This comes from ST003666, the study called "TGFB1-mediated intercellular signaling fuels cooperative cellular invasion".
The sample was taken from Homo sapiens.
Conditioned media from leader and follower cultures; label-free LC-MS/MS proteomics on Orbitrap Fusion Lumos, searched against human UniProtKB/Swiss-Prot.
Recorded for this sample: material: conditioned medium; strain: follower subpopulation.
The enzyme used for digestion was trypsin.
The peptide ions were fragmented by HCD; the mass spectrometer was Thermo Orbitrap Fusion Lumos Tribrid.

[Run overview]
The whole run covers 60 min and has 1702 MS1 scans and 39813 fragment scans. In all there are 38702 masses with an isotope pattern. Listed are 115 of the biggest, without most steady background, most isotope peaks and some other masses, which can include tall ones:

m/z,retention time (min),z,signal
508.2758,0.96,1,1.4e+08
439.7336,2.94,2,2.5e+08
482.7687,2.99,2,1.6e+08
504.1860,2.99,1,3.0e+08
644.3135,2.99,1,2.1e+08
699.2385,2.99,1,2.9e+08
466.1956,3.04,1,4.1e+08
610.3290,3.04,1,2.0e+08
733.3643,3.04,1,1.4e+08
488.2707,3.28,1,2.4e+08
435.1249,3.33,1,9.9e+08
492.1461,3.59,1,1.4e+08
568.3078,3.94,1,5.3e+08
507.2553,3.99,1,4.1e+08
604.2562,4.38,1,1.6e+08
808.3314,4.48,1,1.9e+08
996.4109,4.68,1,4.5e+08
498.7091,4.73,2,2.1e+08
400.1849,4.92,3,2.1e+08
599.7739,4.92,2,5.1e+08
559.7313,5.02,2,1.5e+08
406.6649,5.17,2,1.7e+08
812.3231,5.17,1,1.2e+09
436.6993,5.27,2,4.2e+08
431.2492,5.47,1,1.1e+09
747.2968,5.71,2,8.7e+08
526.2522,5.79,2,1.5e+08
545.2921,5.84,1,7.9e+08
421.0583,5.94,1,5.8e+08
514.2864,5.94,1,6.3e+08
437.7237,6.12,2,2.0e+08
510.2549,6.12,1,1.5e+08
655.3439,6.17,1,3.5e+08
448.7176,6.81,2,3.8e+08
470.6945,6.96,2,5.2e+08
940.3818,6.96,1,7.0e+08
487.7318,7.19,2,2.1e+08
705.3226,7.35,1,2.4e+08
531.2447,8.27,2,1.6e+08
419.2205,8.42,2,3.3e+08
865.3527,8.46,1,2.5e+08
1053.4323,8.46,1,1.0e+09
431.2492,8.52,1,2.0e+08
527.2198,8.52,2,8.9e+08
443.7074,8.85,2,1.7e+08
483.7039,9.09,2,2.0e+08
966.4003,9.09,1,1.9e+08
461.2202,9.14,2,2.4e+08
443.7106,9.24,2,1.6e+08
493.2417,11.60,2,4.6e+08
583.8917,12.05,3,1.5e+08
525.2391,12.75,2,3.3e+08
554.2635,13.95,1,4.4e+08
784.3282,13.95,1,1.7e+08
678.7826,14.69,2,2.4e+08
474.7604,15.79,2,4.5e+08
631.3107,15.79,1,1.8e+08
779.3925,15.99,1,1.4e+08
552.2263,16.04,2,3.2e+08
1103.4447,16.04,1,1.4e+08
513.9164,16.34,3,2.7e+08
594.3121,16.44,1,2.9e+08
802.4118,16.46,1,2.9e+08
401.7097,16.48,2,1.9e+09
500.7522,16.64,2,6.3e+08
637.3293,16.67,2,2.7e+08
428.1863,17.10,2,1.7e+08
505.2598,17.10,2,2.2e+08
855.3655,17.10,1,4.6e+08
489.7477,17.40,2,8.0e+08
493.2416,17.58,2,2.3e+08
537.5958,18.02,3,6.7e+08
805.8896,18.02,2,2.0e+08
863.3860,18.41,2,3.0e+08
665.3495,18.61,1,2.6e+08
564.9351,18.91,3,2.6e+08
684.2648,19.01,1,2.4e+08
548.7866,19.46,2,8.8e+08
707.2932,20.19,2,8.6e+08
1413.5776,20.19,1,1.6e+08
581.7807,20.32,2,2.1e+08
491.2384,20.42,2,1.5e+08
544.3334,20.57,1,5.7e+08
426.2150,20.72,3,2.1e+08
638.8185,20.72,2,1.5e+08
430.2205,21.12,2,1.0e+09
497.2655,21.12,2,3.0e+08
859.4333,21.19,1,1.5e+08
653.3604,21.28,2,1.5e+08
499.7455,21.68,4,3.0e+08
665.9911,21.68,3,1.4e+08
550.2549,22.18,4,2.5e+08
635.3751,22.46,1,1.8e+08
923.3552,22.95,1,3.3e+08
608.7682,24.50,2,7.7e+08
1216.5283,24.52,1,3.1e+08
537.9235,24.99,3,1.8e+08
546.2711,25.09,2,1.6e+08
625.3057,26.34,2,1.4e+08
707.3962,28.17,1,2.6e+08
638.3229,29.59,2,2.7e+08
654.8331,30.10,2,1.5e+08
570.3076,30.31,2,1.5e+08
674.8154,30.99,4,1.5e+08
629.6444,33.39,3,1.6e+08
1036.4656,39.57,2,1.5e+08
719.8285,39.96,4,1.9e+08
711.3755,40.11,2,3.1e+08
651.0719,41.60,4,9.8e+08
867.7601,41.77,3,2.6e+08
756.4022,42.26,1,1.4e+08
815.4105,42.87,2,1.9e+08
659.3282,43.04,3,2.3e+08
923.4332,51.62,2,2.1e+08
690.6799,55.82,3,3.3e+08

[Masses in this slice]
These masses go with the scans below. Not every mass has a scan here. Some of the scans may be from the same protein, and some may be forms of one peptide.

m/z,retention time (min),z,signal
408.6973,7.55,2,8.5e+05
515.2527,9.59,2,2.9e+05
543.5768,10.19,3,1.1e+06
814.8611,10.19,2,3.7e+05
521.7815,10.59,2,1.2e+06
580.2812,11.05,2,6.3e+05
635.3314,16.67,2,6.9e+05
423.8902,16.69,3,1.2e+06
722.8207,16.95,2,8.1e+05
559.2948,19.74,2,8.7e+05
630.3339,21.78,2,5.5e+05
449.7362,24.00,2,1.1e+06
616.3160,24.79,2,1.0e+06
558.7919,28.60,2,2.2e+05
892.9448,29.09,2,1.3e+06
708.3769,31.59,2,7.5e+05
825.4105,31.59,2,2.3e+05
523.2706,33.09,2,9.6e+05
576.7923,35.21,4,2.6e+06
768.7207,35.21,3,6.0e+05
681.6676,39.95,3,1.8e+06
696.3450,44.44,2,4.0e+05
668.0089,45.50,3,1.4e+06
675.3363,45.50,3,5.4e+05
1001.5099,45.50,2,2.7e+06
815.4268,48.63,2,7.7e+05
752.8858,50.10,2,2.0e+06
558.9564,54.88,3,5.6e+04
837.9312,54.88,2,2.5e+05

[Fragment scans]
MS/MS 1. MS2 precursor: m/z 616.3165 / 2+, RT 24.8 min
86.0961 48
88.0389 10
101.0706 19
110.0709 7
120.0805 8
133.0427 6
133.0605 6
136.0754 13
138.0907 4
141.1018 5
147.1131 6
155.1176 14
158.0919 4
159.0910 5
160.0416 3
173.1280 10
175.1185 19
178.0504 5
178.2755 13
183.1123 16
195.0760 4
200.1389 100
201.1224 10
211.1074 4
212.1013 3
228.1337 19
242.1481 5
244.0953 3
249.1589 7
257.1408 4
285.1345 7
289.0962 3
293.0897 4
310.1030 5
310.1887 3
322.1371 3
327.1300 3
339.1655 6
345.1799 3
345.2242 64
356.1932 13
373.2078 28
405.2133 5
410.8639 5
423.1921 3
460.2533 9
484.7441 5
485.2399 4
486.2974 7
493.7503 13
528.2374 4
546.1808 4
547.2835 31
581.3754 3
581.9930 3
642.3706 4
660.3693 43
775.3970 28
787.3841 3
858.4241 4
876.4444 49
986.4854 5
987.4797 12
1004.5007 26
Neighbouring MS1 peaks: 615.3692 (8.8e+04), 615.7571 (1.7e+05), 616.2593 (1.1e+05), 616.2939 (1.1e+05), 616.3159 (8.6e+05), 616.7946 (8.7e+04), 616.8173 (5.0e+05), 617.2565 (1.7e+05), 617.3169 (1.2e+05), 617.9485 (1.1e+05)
Assignment: NLQTDLSDGLR
Reliability: near certain
Protein: Filamin-A (FLNA, P21333) (or a close relative)
Peak annotations: imm. L/I at 86.0961 | imm. D at 88.0389 | imm. Q at 101.0706 | y1-NH3 at 158.0919 | internal LS-CO at 173.1280 | y1 at 175.1185 | internal LS-H2O at 183.1123 | a2 at 200.1389 | internal LS at 201.1224 | b2-NH3 at 211.1074 | b2 at 228.1337 | internal LQ at 242.1481 | b3-NH3 at 339.1655 | y3 at 345.2242 | b3 at 356.1932 | y4 at 460.2533 | y9-H2O 2+ at 493.7503 | y5 at 547.2835 | y6 at 660.3693 | y7 at 775.3970 | y8-H2O at 858.4241 | y8 at 876.4444 | y9-H2O at 986.4854 | y9-NH3 at 987.4797 | y9 at 1004.5007

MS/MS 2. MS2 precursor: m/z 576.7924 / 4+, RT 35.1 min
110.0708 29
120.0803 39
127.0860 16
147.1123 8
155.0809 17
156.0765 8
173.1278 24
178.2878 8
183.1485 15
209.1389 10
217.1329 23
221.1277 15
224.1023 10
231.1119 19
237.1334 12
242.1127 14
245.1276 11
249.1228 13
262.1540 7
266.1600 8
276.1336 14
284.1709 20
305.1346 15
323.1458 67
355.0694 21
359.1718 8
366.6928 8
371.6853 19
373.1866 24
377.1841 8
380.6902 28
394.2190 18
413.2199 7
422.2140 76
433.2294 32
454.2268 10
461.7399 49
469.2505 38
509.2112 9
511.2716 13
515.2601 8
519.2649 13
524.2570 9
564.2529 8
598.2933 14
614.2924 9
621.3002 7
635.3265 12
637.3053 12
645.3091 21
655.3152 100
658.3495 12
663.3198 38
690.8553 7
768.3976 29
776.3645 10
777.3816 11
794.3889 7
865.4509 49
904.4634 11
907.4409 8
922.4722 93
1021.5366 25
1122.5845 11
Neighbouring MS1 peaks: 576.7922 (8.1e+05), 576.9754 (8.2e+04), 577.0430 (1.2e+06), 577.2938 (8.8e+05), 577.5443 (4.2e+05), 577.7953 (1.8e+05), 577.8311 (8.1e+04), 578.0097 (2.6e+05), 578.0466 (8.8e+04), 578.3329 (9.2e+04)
Assignment: GQHVPGSPFQFTVGPLGEGGAHK
Reliability: near certain
Protein: Filamin-A (FLNA, P21333) (or a close relative)
Peak annotations: imm. H at 110.0708 | imm. F at 120.0803 | internal PG-CO at 127.0860 | y1 at 147.1123 | internal PG at 155.0809 | internal HV-CO at 209.1389 | internal PF-CO at 217.1329 | internal FT-CO at 221.1277 | internal PGS-H2O at 224.1023 | internal FT-H2O at 231.1119 | internal HV at 237.1334 | internal PGS at 242.1127 | internal PF at 245.1276 | internal FT at 249.1228 | y2-H2O at 266.1600 | internal FQ at 276.1336 | y2 at 284.1709 | b3-H2O at 305.1346 | b3 at 323.1458 | internal QFT-H2O at 359.1718 | b8-H2O 2+ at 371.6853 | internal PFQ at 373.1866 | internal QFT at 377.1841 | b8 2+ at 380.6902 | y4-H2O at 394.2190 | b4 at 422.2140 | y9 2+ at 433.2294 | b9 2+ at 454.2268 | y10 2+ at 461.7399 | y5 at 469.2505 | y11 2+ at 511.2716 | b5 at 519.2649 | y6 at 598.2933 | internal PGSPFQ at 614.2924 | internal PFQFT at 621.3002 | y13 2+ at 635.3265 | y7-H2O at 637.3053 | b7-H2O at 645.3091 | y7 at 655.3152 | b7 at 663.3198 | y8 at 768.3976 | y9 at 865.4509 | y10-H2O at 904.4634 | b9 at 907.4409 | y10 at 922.4722 | y11 at 1021.5366 | y12 at 1122.5845

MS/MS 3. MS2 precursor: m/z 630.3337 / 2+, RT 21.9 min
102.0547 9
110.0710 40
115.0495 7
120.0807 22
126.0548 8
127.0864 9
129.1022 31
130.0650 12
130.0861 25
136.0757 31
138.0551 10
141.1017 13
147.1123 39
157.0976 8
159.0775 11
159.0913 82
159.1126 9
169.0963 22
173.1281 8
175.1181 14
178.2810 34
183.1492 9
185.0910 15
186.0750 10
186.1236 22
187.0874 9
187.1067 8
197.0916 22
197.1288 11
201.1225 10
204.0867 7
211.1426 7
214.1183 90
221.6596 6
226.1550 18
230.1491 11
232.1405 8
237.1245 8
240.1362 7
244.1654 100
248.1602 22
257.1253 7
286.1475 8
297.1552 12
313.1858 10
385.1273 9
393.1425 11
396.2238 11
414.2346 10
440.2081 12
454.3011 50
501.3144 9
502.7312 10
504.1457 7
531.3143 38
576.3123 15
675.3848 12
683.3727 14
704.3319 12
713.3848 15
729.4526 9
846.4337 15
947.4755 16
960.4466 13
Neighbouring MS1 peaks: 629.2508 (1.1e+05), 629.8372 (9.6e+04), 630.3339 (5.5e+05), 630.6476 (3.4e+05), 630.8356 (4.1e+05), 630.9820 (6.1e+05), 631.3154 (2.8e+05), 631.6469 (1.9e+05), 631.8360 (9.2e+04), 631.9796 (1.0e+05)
Assignment: VNVTYGGDPIPK
Reliability: near certain
Protein: Filamin-A (FLNA, P21333)
Peak annotations: y1-H2O at 129.1022 | y1-NH3 at 130.0861 | imm. Y at 136.0757 | y1 at 147.1123 | a2 at 186.1236 | b2-NH3 at 197.0916 | b2 at 214.1183 | y2-H2O at 226.1550 | y2 at 244.1654 | b3 at 313.1858 | internal YGGD at 393.1425 | b4-H2O at 396.2238 | b4 at 414.2346 | y4 at 454.3011 | y7 at 683.3727 | y8 at 846.4337 | y9 at 947.4755

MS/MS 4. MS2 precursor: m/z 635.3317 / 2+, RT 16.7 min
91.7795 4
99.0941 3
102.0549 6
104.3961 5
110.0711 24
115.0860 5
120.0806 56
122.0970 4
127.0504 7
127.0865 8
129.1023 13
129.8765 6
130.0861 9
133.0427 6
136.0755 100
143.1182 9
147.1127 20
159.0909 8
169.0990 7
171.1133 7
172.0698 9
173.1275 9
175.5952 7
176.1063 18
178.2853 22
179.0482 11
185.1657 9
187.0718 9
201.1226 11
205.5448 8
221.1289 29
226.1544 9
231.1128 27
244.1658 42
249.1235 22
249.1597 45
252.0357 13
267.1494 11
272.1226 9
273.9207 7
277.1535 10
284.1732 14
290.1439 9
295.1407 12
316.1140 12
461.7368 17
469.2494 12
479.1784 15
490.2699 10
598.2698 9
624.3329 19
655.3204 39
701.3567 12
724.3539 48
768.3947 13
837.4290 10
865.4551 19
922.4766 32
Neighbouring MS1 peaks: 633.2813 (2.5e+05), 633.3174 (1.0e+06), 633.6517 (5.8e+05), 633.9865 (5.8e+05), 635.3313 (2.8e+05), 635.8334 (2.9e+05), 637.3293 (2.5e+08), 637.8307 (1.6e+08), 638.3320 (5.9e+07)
Relative to scan 2, this peptide measures about 1034.49 Da lighter. Shared peaks include that scan's y1, y2, y5, y7, y8, y9, y10 and y10 2+.
Assignment: FTVGPLGEGGAHK
Reliability: near certain
Protein: Filamin-A (FLNA, P21333) (or a close relative)
Peak annotations: imm. E at 102.0549 | imm. H at 110.0711 | imm. F at 120.0806 | y1-H2O at 129.1023 | y1-NH3 at 130.0861 | y1 at 147.1127 | a2 at 221.1289 | b2-H2O at 231.1128 | b2 at 249.1235 | y2-NH3 at 267.1494 | y2 at 284.1732 | y10 2+ at 461.7368 | y5 at 469.2494 | y7 at 655.3204 | y8 at 768.3947 | y9 at 865.4551 | y10 at 922.4766

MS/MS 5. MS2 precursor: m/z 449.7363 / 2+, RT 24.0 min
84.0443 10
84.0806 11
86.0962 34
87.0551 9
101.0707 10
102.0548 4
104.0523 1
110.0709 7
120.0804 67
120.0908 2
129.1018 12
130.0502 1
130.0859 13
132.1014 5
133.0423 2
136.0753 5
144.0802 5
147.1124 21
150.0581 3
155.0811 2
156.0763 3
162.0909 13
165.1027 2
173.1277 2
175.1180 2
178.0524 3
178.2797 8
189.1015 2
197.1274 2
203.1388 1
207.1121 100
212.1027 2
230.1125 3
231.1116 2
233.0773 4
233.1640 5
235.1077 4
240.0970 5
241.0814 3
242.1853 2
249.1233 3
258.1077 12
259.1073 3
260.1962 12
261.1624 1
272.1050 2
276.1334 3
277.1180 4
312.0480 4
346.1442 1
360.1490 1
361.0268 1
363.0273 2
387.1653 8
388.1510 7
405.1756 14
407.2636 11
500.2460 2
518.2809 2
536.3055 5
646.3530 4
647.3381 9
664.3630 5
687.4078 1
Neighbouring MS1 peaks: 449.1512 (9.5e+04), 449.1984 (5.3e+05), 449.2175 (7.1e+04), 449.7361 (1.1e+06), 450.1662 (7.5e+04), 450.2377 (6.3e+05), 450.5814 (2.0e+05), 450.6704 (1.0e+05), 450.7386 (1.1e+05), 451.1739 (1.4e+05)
Assignment: SFQEFLK
Reliability: near certain
Protein: Follistatin-related protein 1 (FSTL1, Q12841) (or a close relative)
Peak annotations: imm. E-H2O at 84.0443 | imm. K-NH3 at 84.0806 | imm. L/I at 86.0962 | imm. Q at 101.0707 | imm. E at 102.0548 | imm. F at 120.0804 | y1-H2O at 129.1018 | y1-NH3 at 130.0859 | y1 at 147.1124 | a2 at 207.1121 | internal QE-CO at 230.1125 | b2 at 235.1077 | internal QE-H2O at 240.0970 | y2-H2O at 242.1853 | internal EF-CO at 249.1233 | internal QE at 258.1077 | internal EF-H2O at 259.1073 | y2 at 260.1962 | internal FQ at 276.1334 | internal EF at 277.1180 | internal FQE-H2O at 387.1653 | internal FQE at 405.1756 | y3 at 407.2636 | y4 at 536.3055 | y5-H2O at 646.3530 | y5-NH3 at 647.3381 | y5 at 664.3630

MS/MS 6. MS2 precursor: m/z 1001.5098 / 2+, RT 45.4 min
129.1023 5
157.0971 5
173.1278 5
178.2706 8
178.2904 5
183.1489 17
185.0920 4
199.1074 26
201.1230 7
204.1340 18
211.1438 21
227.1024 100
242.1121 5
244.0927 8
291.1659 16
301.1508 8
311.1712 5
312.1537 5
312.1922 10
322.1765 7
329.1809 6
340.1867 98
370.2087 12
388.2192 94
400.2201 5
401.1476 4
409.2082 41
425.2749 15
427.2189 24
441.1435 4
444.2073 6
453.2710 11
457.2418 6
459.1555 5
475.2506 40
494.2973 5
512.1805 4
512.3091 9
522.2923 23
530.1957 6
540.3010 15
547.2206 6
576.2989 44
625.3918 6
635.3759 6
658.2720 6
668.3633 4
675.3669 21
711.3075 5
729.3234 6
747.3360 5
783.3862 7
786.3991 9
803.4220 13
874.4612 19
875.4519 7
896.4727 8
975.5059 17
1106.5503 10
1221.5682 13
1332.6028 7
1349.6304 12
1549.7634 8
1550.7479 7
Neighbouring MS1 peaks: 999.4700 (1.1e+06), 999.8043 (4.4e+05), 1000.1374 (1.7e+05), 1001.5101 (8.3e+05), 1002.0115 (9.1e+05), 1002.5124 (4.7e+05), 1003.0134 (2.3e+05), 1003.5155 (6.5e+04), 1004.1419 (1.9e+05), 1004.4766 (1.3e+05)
Assignment: IPEISIQDMTAQVTSPSGK
Reliability: near certain
Protein: Filamin-A (FLNA, P21333)
Peak annotations: y1-H2O at 129.1023 | internal SP-CO at 157.0971 | internal IS-CO at 173.1278 | a2 at 183.1489 | internal SP at 185.0920 | internal PE-CO at 199.1074 | internal IS at 201.1230 | y2 at 204.1340 | b2 at 211.1438 | internal PE at 227.1024 | internal PSG at 242.1121 | internal QD at 244.0927 | y3 at 291.1659 | internal TAQ at 301.1508 | internal SIQ-H2O at 311.1712 | a3 at 312.1922 | b3-H2O at 322.1765 | internal SIQ at 329.1809 | b3 at 340.1867 | y4-H2O at 370.2087 | y4 at 388.2192 | internal TAQV at 400.2201 | a4 at 425.2749 | internal PEIS at 427.2189 | internal SIQD at 444.2073 | b4 at 453.2710 | y5-H2O at 457.2418 | y5 at 475.2506 | a5 at 512.3091 | b5-H2O at 522.2923 | b5 at 540.3010 | y6 at 576.2989 | b6-H2O at 635.3759 | internal PEISIQ at 668.3633 | y7 at 675.3669 | y8-NH3 at 786.3991 | y8 at 803.4220 | y9 at 874.4612 | b8 at 896.4727 | y10 at 975.5059 | y11 at 1106.5503 | y12 at 1221.5682 | y13-NH3 at 1332.6028 | y13 at 1349.6304 | y15 at 1549.7634

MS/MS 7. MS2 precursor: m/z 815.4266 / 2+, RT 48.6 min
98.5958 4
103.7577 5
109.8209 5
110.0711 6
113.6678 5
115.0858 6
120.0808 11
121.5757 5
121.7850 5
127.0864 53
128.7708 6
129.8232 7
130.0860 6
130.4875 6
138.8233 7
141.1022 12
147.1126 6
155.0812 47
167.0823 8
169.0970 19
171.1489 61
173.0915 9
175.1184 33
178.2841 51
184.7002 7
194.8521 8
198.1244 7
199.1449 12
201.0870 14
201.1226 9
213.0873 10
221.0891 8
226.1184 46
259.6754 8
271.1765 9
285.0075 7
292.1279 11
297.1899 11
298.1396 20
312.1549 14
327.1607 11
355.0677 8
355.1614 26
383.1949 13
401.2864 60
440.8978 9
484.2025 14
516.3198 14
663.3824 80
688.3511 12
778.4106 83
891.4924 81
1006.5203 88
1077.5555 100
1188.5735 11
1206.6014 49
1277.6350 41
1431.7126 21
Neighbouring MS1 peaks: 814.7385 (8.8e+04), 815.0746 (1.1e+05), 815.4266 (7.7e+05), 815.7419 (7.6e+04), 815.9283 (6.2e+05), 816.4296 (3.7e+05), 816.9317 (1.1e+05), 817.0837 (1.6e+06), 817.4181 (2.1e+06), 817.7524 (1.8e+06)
Assignment: VVGPAEADIDFDIIR
Reliability: near certain
Protein: Filamin-A (FLNA, P21333)
Peak annotations: imm. F at 120.0808 | internal GP-CO at 127.0864 | internal PA-CO at 141.1022 | internal GP at 155.0812 | internal PA at 169.0970 | a2 at 171.1489 | internal AE-CO at 173.0915 | y1 at 175.1184 | b2 at 199.1449 | internal AE at 201.0870 | internal GPA at 226.1184 | y2-NH3 at 271.1765 | internal PAE at 298.1396 | internal GPAE at 355.1614 | y3 at 401.2864 | internal PAEAD at 484.2025 | y4 at 516.3198 | y5 at 663.3824 | y6 at 778.4106 | y7 at 891.4924 | y8 at 1006.5203 | y9 at 1077.5555 | y10 at 1206.6014 | y11 at 1277.6350 | y13 at 1431.7126

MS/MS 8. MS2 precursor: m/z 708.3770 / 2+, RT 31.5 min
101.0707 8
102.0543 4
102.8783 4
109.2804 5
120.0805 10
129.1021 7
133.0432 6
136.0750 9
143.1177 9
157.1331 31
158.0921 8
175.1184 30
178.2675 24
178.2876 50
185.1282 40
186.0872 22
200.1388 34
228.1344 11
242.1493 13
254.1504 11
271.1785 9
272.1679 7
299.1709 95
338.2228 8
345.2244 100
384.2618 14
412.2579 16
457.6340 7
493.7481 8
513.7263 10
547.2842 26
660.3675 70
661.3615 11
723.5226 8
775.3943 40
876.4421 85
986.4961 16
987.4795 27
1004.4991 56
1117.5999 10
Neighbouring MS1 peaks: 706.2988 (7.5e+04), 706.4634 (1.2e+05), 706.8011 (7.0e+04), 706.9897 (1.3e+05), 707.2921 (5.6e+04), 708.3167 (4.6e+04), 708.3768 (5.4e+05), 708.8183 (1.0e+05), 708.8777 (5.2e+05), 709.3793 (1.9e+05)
Against scan 1, this peptide measures about 184.12 Da heavier. The peaks in common include scan 1's y1, y3, y5, y6, y7, y8 and y9. Shifted by that mass: scan 1's b2 to 412.2579 (b4 here).
Assignment: IANLQTDLSDGLR
Reliability: near certain
Protein: Filamin-A (FLNA, P21333)
Peak annotations: imm. Q at 101.0707 | a2 at 157.1331 | y1-NH3 at 158.0921 | y1 at 175.1184 | b2 at 185.1282 | internal AN at 186.0872 | internal NL-CO at 200.1388 | internal NL at 228.1344 | internal LQ at 242.1493 | a3 at 271.1785 | b3 at 299.1709 | y3 at 345.2244 | a4 at 384.2618 | b4 at 412.2579 | y9-H2O 2+ at 493.7481 | y5 at 547.2842 | y6 at 660.3675 | y7 at 775.3943 | y8 at 876.4421 | y9-H2O at 986.4961 | y9-NH3 at 987.4795 | y9 at 1004.4991

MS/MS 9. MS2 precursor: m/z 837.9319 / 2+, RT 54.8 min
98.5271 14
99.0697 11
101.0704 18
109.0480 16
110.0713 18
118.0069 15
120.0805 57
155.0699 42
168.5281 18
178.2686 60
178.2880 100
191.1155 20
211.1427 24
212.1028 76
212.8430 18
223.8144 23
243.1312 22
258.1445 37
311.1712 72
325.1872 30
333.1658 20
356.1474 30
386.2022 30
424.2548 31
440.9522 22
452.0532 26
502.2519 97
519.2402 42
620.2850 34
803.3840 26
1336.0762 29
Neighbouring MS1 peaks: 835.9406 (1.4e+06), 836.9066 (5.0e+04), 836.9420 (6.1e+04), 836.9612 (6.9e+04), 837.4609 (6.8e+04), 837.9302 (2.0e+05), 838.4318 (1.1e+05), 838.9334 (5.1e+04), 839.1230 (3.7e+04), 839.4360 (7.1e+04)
Assignment: LPNVLEEFITDEQK
Reliability: very likely
Protein: Protein FAM9C (FAM9C, Q8IZT9)
Peak annotations: imm. Q at 101.0704 | imm. F at 120.0805 | b2 at 211.1427 | y2-NH3 at 258.1445 | internal PNV at 311.1712 | b3 at 325.1872 | y3-H2O at 386.2022 | b4 at 424.2548 | y4 at 519.2402 | y5 at 620.2850

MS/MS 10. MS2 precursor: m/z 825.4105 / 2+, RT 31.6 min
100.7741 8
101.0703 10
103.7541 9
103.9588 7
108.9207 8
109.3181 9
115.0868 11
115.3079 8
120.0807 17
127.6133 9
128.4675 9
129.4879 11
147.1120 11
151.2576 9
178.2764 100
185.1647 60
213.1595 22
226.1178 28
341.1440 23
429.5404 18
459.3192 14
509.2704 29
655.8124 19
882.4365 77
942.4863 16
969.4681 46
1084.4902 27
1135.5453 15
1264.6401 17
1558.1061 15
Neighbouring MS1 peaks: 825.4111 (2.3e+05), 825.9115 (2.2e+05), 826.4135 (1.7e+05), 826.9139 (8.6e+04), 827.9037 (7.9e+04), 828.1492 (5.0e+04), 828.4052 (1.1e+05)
Assignment: VIAGPQDSPFEGGTFK
Reliability: very likely
Protein: Ubiquitin-conjugating enzyme E2 N (UBE2N, P61088)
Peak annotations: imm. Q at 101.0703 | imm. F at 120.0807 | y1 at 147.1120 | a2 at 185.1647 | b2 at 213.1595 | internal PQ at 226.1178 | internal PQD at 341.1440 | y5 at 509.2704 | y8 at 882.4365 | y9 at 969.4681 | y10 at 1084.4902

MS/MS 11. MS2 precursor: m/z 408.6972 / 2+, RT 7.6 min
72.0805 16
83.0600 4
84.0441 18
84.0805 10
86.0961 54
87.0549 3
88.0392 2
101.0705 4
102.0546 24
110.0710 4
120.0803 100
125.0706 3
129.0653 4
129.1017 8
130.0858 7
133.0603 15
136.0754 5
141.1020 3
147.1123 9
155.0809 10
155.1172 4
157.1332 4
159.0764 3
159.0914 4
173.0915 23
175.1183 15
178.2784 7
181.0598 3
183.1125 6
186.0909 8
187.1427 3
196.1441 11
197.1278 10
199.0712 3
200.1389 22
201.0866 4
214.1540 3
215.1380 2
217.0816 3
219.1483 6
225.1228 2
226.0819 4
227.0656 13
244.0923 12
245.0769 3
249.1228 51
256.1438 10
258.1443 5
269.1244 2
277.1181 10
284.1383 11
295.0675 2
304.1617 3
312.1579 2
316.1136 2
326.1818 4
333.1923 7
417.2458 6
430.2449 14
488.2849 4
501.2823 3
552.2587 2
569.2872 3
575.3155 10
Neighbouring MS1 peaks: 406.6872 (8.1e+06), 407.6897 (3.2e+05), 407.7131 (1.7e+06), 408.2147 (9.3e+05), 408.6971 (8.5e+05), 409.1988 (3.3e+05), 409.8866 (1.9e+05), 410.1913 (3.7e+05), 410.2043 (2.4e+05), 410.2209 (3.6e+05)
Assignment: AEDAPWK
Reliability: toss-up
Protein: Filamin-A (FLNA, P21333) (or a close relative), if the peptide is right
Peak annotations: imm. E-H2O at 84.0441 | imm. K-NH3 at 84.0805 | imm. D at 88.0392 | imm. E at 102.0546 | y1-H2O at 129.1017 | y1-NH3 at 130.0858 | y1 at 147.1123 | imm. W at 159.0914 | a2 at 173.0915 | b2 at 201.0866 | b3 at 316.1136 | y2 at 333.1923 | y3 at 430.2449 | y4 at 501.2823

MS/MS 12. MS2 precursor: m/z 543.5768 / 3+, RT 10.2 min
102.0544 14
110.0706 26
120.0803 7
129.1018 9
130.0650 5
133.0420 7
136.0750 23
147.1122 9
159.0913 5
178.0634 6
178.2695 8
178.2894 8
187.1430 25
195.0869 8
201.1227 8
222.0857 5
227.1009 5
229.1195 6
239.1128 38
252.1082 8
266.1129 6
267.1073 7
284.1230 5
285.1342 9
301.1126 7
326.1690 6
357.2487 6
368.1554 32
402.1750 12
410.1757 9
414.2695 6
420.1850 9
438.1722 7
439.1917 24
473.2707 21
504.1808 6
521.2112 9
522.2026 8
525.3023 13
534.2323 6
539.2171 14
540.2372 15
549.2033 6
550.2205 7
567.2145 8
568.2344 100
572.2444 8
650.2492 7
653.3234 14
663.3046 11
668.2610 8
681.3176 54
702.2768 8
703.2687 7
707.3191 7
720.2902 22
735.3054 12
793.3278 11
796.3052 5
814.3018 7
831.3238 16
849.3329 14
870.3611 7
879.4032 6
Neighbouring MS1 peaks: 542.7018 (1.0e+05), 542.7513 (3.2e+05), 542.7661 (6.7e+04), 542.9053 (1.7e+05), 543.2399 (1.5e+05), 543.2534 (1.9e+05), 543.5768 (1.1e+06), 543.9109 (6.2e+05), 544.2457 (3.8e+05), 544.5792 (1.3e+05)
Assignment: THEAEIVEGENHTY
Reliability: near certain
Protein: Filamin-A (FLNA, P21333)
Peak annotations: imm. E at 102.0544 | imm. H at 110.0706 | imm. Y at 136.0750 | internal VE-CO at 201.1227 | internal VE at 229.1195 | b2 at 239.1128 | internal NH at 252.1082 | internal HE at 267.1073 | internal GEN at 301.1126 | b3 at 368.1554 | y3-H2O at 402.1750 | y3 at 420.1850 | internal GENH at 438.1722 | b4 at 439.1917 | y4 at 534.2323 | a5 at 540.2372 | b5-H2O at 550.2205 | b5 at 568.2344 | a6 at 653.3234 | b6-H2O at 663.3046 | b6 at 681.3176 | y6-H2O at 702.2768 | y6-NH3 at 703.2687 | y6 at 720.2902 | y7-H2O at 831.3238 | y7 at 849.3329

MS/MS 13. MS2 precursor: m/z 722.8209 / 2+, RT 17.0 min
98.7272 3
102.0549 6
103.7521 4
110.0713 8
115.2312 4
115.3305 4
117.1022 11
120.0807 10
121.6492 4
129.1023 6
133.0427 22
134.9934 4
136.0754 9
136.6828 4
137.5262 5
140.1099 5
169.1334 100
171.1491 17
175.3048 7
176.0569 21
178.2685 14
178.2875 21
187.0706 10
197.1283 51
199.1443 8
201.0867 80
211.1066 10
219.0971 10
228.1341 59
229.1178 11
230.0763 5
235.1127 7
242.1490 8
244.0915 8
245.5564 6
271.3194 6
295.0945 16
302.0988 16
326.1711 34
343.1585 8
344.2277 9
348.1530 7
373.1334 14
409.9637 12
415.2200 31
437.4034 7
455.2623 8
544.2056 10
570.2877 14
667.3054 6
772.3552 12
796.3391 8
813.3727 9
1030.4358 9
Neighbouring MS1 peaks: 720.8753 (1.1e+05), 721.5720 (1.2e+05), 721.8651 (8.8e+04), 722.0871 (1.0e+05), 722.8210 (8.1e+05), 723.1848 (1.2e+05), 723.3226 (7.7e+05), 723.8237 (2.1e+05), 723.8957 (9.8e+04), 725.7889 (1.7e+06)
Assignment: VQVQDNEGC(cam)PVEA
Reliability: near certain
Protein: Filamin-A (FLNA, P21333)
Peak annotations: imm. E at 102.0549 | imm. C(cam) at 133.0427 | y2-H2O at 201.0867 | b2-NH3 at 211.1066 | y2 at 219.0971 | b2 at 228.1341 | internal PVE at 326.1711 | internal VQD at 343.1585 | y4 at 415.2200 | b4 at 455.2623 | b5 at 570.2877 | b6-NH3 at 667.3054 | b7-NH3 at 796.3391 | b7 at 813.3727

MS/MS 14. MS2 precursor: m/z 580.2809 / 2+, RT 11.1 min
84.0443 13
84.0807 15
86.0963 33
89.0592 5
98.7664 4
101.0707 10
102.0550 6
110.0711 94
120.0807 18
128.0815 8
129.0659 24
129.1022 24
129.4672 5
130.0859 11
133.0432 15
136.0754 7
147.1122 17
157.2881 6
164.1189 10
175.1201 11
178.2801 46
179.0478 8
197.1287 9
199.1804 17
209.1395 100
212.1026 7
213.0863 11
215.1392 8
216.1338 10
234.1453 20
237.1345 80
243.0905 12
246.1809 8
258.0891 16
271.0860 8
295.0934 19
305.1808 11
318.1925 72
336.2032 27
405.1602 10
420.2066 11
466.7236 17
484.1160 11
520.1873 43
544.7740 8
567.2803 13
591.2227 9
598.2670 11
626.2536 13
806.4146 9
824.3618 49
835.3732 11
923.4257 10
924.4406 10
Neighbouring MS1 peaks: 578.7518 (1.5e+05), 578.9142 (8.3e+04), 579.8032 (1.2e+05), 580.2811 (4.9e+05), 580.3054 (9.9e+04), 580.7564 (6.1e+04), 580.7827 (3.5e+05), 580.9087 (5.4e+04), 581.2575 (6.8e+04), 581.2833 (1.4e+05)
Assignment: HVVPC(cam)FDASK
Reliability: near certain
Protein: Filamin-A (FLNA, P21333)
Peak annotations: imm. K-NH3 at 84.0807 | imm. H at 110.0711 | imm. F at 120.0807 | y1-H2O at 129.1022 | y1-NH3 at 130.0859 | imm. C(cam) at 133.0432 | y1 at 147.1122 | internal VP at 197.1287 | a2 at 209.1395 | y2-H2O at 216.1338 | y2 at 234.1453 | b2 at 237.1345 | internal PC(cam) at 258.0891 | y3 at 305.1808 | b3-H2O at 318.1925 | b3 at 336.2032 | internal PC(cam)F at 405.1602 | y4 at 420.2066 | internal PC(cam)FD at 520.1873 | y5 at 567.2803 | internal PC(cam)FDA at 591.2227 | y7 at 824.3618 | y8 at 923.4257

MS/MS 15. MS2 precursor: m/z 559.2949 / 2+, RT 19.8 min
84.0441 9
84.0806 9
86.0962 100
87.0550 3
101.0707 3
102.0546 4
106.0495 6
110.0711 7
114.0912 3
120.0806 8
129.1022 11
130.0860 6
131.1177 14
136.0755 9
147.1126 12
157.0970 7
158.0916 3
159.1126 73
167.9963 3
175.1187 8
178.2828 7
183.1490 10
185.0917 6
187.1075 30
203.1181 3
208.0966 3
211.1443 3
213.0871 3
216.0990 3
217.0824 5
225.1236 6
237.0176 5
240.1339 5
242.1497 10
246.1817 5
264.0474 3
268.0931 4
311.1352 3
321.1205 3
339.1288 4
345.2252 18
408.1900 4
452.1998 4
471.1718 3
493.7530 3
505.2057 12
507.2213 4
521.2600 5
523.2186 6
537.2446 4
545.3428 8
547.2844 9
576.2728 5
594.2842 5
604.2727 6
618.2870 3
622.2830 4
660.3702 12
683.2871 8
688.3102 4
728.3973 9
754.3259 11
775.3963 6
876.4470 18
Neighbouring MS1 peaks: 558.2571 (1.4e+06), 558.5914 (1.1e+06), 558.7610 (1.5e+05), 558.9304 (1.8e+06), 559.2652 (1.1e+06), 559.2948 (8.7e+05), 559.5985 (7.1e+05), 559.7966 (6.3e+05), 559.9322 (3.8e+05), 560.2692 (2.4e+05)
Against scan 1, the neutral mass is about 114.04 Da lighter. The peaks in common include scan 1's y1, y3, y5, y6, y7 and y8. Shifted by that mass: scan 1's b3 to 242.1497 (b2 here).
Assignment: LQTDLSDGLR
Reliability: near certain
Protein: Filamin-A (FLNA, P21333) (or a close relative)
Peak annotations: imm. Q-NH3 at 84.0441 | imm. L/I at 86.0962 | imm. Q at 101.0707 | y1-NH3 at 158.0916 | y1 at 175.1187 | b2-NH3 at 225.1236 | b2 at 242.1497 | y3 at 345.2252 | y9-H2O 2+ at 493.7530 | y5 at 547.2844 | y6 at 660.3702 | y7 at 775.3963 | y8 at 876.4470

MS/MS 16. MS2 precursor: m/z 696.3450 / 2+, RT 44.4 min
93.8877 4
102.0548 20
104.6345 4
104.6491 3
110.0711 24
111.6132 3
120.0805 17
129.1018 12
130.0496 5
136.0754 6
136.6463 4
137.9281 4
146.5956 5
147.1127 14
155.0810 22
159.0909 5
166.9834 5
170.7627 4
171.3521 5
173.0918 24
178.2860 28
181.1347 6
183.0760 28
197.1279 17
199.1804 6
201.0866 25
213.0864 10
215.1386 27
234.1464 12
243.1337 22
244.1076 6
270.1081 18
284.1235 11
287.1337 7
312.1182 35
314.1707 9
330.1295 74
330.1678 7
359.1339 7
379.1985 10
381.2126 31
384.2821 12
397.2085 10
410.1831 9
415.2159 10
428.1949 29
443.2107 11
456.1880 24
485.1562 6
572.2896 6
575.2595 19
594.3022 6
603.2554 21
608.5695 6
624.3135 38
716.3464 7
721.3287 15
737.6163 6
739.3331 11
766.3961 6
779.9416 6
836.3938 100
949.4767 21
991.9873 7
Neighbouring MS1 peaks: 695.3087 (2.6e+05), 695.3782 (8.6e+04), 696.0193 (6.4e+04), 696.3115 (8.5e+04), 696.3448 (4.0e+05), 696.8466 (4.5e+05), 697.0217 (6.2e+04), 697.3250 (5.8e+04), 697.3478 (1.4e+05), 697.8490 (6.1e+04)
Assignment: EAEIIPDGWFSK
Reliability: near certain
Protein: Follistatin-related protein 1 (FSTL1, Q12841)
Peak annotations: a1 at 102.0548 | imm. F at 120.0805 | y1-H2O at 129.1018 | y1 at 147.1127 | imm. W at 159.0909 | a2 at 173.0918 | b2-H2O at 183.0760 | b2 at 201.0866 | internal PD at 213.0864 | internal EI-CO at 215.1386 | y2 at 234.1464 | internal EI at 243.1337 | internal GW at 244.1076 | internal PDG at 270.1081 | b3-H2O at 312.1182 | internal AEI at 314.1707 | b3 at 330.1295 | internal DGW at 359.1339 | y3 at 381.2126 | y7-NH3 2+ at 410.1831 | a4 at 415.2159 | b4 at 443.2107 | internal PDGW at 456.1880 | internal PDGWF at 603.2554 | y5 at 624.3135 | y6-H2O at 721.3287 | y6 at 739.3331 | y7 at 836.3938 | y8 at 949.4767

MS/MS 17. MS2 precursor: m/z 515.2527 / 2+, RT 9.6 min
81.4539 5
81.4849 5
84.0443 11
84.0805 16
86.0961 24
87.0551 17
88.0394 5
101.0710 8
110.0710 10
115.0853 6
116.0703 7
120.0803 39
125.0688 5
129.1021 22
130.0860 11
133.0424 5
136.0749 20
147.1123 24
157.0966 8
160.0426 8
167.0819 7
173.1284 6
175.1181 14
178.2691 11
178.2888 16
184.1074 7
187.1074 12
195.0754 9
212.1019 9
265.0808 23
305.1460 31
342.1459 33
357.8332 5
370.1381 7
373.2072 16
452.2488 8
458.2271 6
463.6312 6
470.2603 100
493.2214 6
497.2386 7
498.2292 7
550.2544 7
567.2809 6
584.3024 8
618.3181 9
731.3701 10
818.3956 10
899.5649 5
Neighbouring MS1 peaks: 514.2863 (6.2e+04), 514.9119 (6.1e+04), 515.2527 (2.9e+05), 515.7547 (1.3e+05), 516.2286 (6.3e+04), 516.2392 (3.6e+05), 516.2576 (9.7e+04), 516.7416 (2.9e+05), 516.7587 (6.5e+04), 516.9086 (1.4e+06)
Assignment: NPSFNPPEK
Reliability: near certain
Protein: Follistatin-related protein 1 (FSTL1, Q12841)
Peak annotations: imm. E-H2O at 84.0443 | imm. K-NH3 at 84.0805 | a1 at 87.0551 | imm. F at 120.0803 | y1-H2O at 129.1021 | y1-NH3 at 130.0860 | y1 at 147.1123 | a2 at 184.1074 | b2-NH3 at 195.0754 | b2 at 212.1019 | y3 at 373.2072 | y4-H2O at 452.2488 | y8 2+ at 458.2271 | y4 at 470.2603 | y5-NH3 at 567.2809 | y5 at 584.3024 | y6 at 731.3701 | y7 at 818.3956

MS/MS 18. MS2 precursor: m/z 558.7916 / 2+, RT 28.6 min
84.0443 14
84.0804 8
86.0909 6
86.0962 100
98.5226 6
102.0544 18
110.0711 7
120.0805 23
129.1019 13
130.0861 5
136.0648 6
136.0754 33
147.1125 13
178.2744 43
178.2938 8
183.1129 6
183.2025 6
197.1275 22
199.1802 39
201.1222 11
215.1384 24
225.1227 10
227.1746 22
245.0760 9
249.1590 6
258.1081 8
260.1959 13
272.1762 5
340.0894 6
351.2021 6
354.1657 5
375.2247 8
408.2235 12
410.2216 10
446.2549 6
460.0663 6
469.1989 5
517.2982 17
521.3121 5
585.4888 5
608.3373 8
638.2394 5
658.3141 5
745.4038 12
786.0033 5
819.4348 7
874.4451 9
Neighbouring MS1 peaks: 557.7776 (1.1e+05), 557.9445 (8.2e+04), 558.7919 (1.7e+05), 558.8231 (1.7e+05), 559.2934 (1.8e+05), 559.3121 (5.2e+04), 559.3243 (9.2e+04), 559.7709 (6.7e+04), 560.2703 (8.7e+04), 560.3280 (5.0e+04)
Assignment: ELEDIAADIK
Reliability: near certain
Protein: Protein FAM9C (FAM9C, Q8IZT9)
Peak annotations: imm. E-H2O at 84.0443 | imm. K-NH3 at 84.0804 | imm. L/I at 86.0962 | a1 at 102.0544 | y1-H2O at 129.1019 | y1-NH3 at 130.0861 | y1 at 147.1125 | a2 at 215.1384 | b2-H2O at 225.1227 | internal AAD at 258.1081 | y2 at 260.1959 | b3-H2O at 354.1657 | y3 at 375.2247 | y4 at 446.2549 | b4-H2O at 469.1989 | y5 at 517.2982 | y7 at 745.4038 | y8 at 874.4451

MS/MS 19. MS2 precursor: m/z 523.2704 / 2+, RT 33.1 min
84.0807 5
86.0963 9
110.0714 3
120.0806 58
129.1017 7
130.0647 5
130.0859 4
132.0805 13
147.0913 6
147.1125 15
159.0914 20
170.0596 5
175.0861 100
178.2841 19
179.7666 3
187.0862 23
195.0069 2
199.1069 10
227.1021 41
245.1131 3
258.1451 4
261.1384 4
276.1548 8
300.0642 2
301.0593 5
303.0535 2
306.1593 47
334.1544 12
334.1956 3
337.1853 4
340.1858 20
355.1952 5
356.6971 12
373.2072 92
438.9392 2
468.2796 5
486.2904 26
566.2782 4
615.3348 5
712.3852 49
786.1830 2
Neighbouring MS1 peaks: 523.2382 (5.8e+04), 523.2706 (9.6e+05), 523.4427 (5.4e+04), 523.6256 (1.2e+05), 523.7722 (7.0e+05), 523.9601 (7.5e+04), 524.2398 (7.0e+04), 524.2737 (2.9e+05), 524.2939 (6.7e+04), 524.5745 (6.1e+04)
Assignment: FWPELPEK
Reliability: near certain
Protein: 72 kDa type IV collagenase (MMP2, P08253)
Peak annotations: imm. K-NH3 at 84.0807 | imm. L/I at 86.0963 | imm. F at 120.0806 | y1-H2O at 129.1017 | y1-NH3 at 130.0859 | y1 at 147.1125 | imm. W at 159.0914 | internal PE-CO at 199.1069 | internal PE at 227.1021 | y2-H2O at 258.1451 | y2 at 276.1548 | a2 at 306.1593 | b2 at 334.1544 | internal PEL at 340.1858 | y3-H2O at 355.1952 | y6 2+ at 356.6971 | y3 at 373.2072 | y4-H2O at 468.2796 | y4 at 486.2904 | internal PELPE at 566.2782 | y5 at 615.3348 | y6 at 712.3852

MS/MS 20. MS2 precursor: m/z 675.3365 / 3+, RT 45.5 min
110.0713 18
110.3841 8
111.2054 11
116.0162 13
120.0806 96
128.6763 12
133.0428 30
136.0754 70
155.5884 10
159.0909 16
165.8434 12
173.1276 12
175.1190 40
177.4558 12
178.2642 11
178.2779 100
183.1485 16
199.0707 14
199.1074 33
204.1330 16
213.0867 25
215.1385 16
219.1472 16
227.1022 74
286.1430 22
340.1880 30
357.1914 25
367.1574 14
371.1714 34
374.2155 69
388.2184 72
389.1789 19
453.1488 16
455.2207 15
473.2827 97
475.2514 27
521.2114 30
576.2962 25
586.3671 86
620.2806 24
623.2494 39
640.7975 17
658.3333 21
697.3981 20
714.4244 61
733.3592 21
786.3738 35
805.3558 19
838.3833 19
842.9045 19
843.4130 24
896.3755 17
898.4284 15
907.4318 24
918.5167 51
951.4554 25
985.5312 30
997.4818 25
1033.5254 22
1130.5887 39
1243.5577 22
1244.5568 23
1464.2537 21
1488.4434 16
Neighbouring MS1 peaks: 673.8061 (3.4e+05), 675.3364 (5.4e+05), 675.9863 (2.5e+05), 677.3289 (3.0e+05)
Assignment: IPEISIQDMTAQVTSPSGK with a sodium ion in place of a proton (+21.982 Da); the site is not settled
Reliability: toss-up
Protein: Filamin-A (FLNA, P21333), if the peptide is right
Peak annotations: a2 at 183.1485 | y2 at 204.1330 | b3 at 340.1880 | y4 at 388.2184 | y5 at 475.2514 | y6 at 576.2962 | y7-NH3 at 658.3333 | y15 2+ at 786.3738 | y16 2+ at 842.9045 | y16 2+ 13C at 843.4130 | y17-H2O 2+ at 898.4284 | y17 2+ at 907.4318 | y12 at 1243.5577 | y12 13C at 1244.5568

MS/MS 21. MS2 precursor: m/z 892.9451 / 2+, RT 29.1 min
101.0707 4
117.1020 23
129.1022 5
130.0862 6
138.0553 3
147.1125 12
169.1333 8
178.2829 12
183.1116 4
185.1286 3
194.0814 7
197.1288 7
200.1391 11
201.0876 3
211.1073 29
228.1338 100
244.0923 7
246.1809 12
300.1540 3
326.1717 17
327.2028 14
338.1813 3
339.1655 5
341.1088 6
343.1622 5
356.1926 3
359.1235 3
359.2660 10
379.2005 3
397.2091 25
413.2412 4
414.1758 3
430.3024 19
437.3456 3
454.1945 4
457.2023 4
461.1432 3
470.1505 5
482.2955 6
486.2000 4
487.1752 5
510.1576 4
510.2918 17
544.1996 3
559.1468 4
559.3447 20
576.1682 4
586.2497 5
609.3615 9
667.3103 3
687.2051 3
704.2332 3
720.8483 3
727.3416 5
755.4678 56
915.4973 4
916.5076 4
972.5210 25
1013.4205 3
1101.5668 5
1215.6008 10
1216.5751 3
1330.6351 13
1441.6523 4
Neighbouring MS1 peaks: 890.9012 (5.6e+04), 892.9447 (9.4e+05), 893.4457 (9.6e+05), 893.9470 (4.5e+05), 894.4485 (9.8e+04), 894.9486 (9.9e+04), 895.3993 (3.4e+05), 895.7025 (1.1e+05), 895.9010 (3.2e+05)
Against scan 13, this peptide measures about 340.25 Da heavier. Recurring here: that scan's b2. Shifted by that mass: that scan's y2 to 559.3447 (y5 here), y4 to 755.4678 (y7 here).
Assignment: VQVQDNEGC(cam)PVEALVK
Reliability: near certain
Protein: Filamin-A (FLNA, P21333)
Peak annotations: imm. Q at 101.0707 | y1-H2O at 129.1022 | y1-NH3 at 130.0862 | y1 at 147.1125 | internal PV-CO at 169.1333 | internal AL at 185.1286 | internal PV at 197.1288 | a2 at 200.1391 | internal EA at 201.0876 | b2-NH3 at 211.1073 | b2 at 228.1338 | internal QD at 244.0923 | y2 at 246.1809 | internal VEA at 300.1540 | internal PVE at 326.1717 | b3 at 327.2028 | internal VQD at 343.1622 | internal QVQ at 356.1926 | y3 at 359.2660 | internal PVEA at 397.2091 | internal VEAL at 413.2412 | y4 at 430.3024 | internal VQDN at 457.2023 | internal NEGC(cam) at 461.1432 | internal C(cam)PVE at 486.2000 | internal QDNE at 487.1752 | internal PVEAL at 510.2918 | y5 at 559.3447 | internal PVEALV at 609.3615 | b6-NH3 at 667.3103 | y13-H2O 2+ at 720.8483 | y7 at 755.4678 | y8 at 915.4973 | y8 13C at 916.5076 | y9 at 972.5210 | y10 at 1101.5668 | y11 at 1215.6008 | y12 at 1330.6351 | y13-NH3 at 1441.6523

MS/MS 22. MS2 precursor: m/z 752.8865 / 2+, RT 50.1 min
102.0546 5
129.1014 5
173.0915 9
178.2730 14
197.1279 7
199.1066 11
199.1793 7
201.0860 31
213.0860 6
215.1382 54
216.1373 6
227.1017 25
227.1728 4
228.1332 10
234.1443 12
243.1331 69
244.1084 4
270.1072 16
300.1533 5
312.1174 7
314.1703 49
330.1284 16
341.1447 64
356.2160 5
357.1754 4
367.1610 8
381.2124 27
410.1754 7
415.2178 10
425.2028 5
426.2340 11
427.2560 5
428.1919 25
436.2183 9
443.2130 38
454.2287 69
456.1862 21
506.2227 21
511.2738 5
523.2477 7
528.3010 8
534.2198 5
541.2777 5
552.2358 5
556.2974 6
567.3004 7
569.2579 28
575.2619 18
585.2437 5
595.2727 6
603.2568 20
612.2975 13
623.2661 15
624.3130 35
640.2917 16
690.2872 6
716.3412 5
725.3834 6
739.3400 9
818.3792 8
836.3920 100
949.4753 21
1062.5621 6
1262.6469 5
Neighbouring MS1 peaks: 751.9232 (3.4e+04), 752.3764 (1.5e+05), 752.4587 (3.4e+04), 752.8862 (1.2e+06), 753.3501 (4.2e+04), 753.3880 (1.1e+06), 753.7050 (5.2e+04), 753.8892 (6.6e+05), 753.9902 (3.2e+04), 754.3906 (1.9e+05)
Against scan 16, this peptide measures about 113.08 Da heavier. Recurring here: that scan's y2, y3, y5, y6, y7 and y8. Moved by the same mass: that scan's b2 to 314.1703 (b3 here), b3 to 443.2130 (b4 here), b4 to 556.2974 (b5 here).
Assignment: LEAEIIPDGWFSK
Reliability: near certain
Protein: Follistatin-related protein 1 (FSTL1, Q12841)
Peak annotations: imm. E at 102.0546 | y1-H2O at 129.1014 | internal EA-CO at 173.0915 | internal II-CO at 199.1793 | internal EA at 201.0860 | internal PD at 213.0860 | a2 at 215.1382 | internal II at 227.1728 | y2 at 234.1443 | b2 at 243.1331 | internal GW at 244.1084 | internal PDG at 270.1072 | internal EAE-H2O at 312.1174 | b3 at 314.1703 | internal EAE at 330.1284 | internal EII at 356.2160 | y3 at 381.2124 | a4 at 415.2178 | b4-H2O at 425.2028 | internal AEII at 427.2560 | b4 at 443.2130 | internal PDGW at 456.1862 | a5 at 528.3010 | b5 at 556.2974 | internal PDGWF at 603.2568 | y5 at 624.3130 | internal PDGWFS at 690.2872 | y6 at 739.3400 | y7-H2O at 818.3792 | y7 at 836.3920 | y8 at 949.4753 | y9 at 1062.5621 | y11 at 1262.6469

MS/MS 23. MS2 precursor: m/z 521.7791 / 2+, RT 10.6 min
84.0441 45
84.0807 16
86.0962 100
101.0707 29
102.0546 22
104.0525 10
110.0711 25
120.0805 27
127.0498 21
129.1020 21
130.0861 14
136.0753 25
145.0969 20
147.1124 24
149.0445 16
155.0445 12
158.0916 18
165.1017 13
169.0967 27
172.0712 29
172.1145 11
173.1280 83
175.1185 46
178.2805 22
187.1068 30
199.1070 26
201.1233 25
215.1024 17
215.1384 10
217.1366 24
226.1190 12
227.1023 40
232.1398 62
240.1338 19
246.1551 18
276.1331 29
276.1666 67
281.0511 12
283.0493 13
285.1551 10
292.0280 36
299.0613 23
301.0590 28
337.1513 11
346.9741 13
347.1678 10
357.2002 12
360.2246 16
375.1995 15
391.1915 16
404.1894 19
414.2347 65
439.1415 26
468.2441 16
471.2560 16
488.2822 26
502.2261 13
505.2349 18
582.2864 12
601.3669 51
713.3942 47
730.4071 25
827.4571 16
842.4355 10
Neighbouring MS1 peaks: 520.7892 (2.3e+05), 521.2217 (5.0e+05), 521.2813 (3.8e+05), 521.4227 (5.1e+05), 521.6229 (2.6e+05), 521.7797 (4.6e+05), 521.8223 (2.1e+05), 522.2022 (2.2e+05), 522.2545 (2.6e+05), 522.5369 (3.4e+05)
Assignment: TVEPQLEAR
Reliability: near certain
Protein: Filamin-A (FLNA, P21333)
Peak annotations: imm. E-H2O at 84.0441 | imm. L/I at 86.0962 | imm. Q at 101.0707 | imm. E at 102.0546 | y1-NH3 at 158.0916 | a2 at 173.1280 | y1 at 175.1185 | b2 at 201.1233 | y2 at 246.1551 | y6 2+ at 357.2002 | y3 at 375.1995 | internal EPQL at 468.2441 | y8 2+ at 471.2560 | y4 at 488.2822 | y6 at 713.3942 | y7 at 842.4355

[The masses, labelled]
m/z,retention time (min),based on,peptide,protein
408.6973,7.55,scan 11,AEDAPWK (uncertain),"FLNA (or a close relative), if the peptide is right"
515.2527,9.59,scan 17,NPSFNPPEK,FSTL1
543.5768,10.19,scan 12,THEAEIVEGENHTY,FLNA
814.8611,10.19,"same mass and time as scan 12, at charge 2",THEAEIVEGENHTY,FLNA
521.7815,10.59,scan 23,TVEPQLEAR,FLNA
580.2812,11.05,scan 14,HVVPC(cam)FDASK,FLNA
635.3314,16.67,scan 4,FTVGPLGEGGAHK,FLNA (or a close relative)
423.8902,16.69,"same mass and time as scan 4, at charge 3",FTVGPLGEGGAHK,FLNA (or a close relative)
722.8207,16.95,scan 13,VQVQDNEGC(cam)PVEA,FLNA
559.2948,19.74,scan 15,LQTDLSDGLR,FLNA (or a close relative)
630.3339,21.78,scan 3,VNVTYGGDPIPK,FLNA
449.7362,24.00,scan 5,SFQEFLK,FSTL1 (or a close relative)
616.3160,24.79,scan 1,NLQTDLSDGLR,FLNA (or a close relative)
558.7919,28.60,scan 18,ELEDIAADIK,FAM9C
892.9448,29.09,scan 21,VQVQDNEGC(cam)PVEALVK,FLNA
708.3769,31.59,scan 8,IANLQTDLSDGLR,FLNA
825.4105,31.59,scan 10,VIAGPQDSPFEGGTFK,UBE2N
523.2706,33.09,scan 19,FWPELPEK,MMP2
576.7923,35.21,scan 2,GQHVPGSPFQFTVGPLGEGGAHK,FLNA (or a close relative)
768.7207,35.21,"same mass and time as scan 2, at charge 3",GQHVPGSPFQFTVGPLGEGGAHK,FLNA (or a close relative)
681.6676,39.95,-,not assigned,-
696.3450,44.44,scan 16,EAEIIPDGWFSK,FSTL1
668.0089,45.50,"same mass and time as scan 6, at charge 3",IPEISIQDMTAQVTSPSGK,FLNA
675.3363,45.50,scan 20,IPEISIQDMTAQVTSPSGK with a sodium ion in place of a proton (+21.982 Da); the site is not settled (only a guess),"FLNA, if the peptide is right"
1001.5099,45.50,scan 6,IPEISIQDMTAQVTSPSGK,FLNA
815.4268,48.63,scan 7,VVGPAEADIDFDIIR,FLNA
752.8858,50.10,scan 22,LEAEIIPDGWFSK,FSTL1
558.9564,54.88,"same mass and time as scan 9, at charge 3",LPNVLEEFITDEQK,FAM9C
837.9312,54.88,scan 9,LPNVLEEFITDEQK,FAM9C

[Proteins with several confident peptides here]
- Scans 1, 2, 3, 4, 6, 7, 8, 12, 13, 14, 15, 21 and 23: 13 peptides of Filamin-A (FLNA, P21333). These scans cover residues 64-76, 429-437, 709-724, 814-828, 947-958, 1153-1162, 2166-2198 and 2218-2240 of its 2647 residues. 4 of the peptides could also come from a close relative. Scans 11 and 20 may belong here too.
- Scans 5, 16, 17 and 22: 4 peptides of Follistatin-related protein 1 (FSTL1, Q12841). These scans cover residues 129-141, 214-220 and 223-231 of its 308 residues. 1 of the peptides could also come from a close relative.
- Scans 9 and 18: 2 peptides of Protein FAM9C (FAM9C, Q8IZT9). These scans cover residues 66-75 and 121-134 of its 166 residues.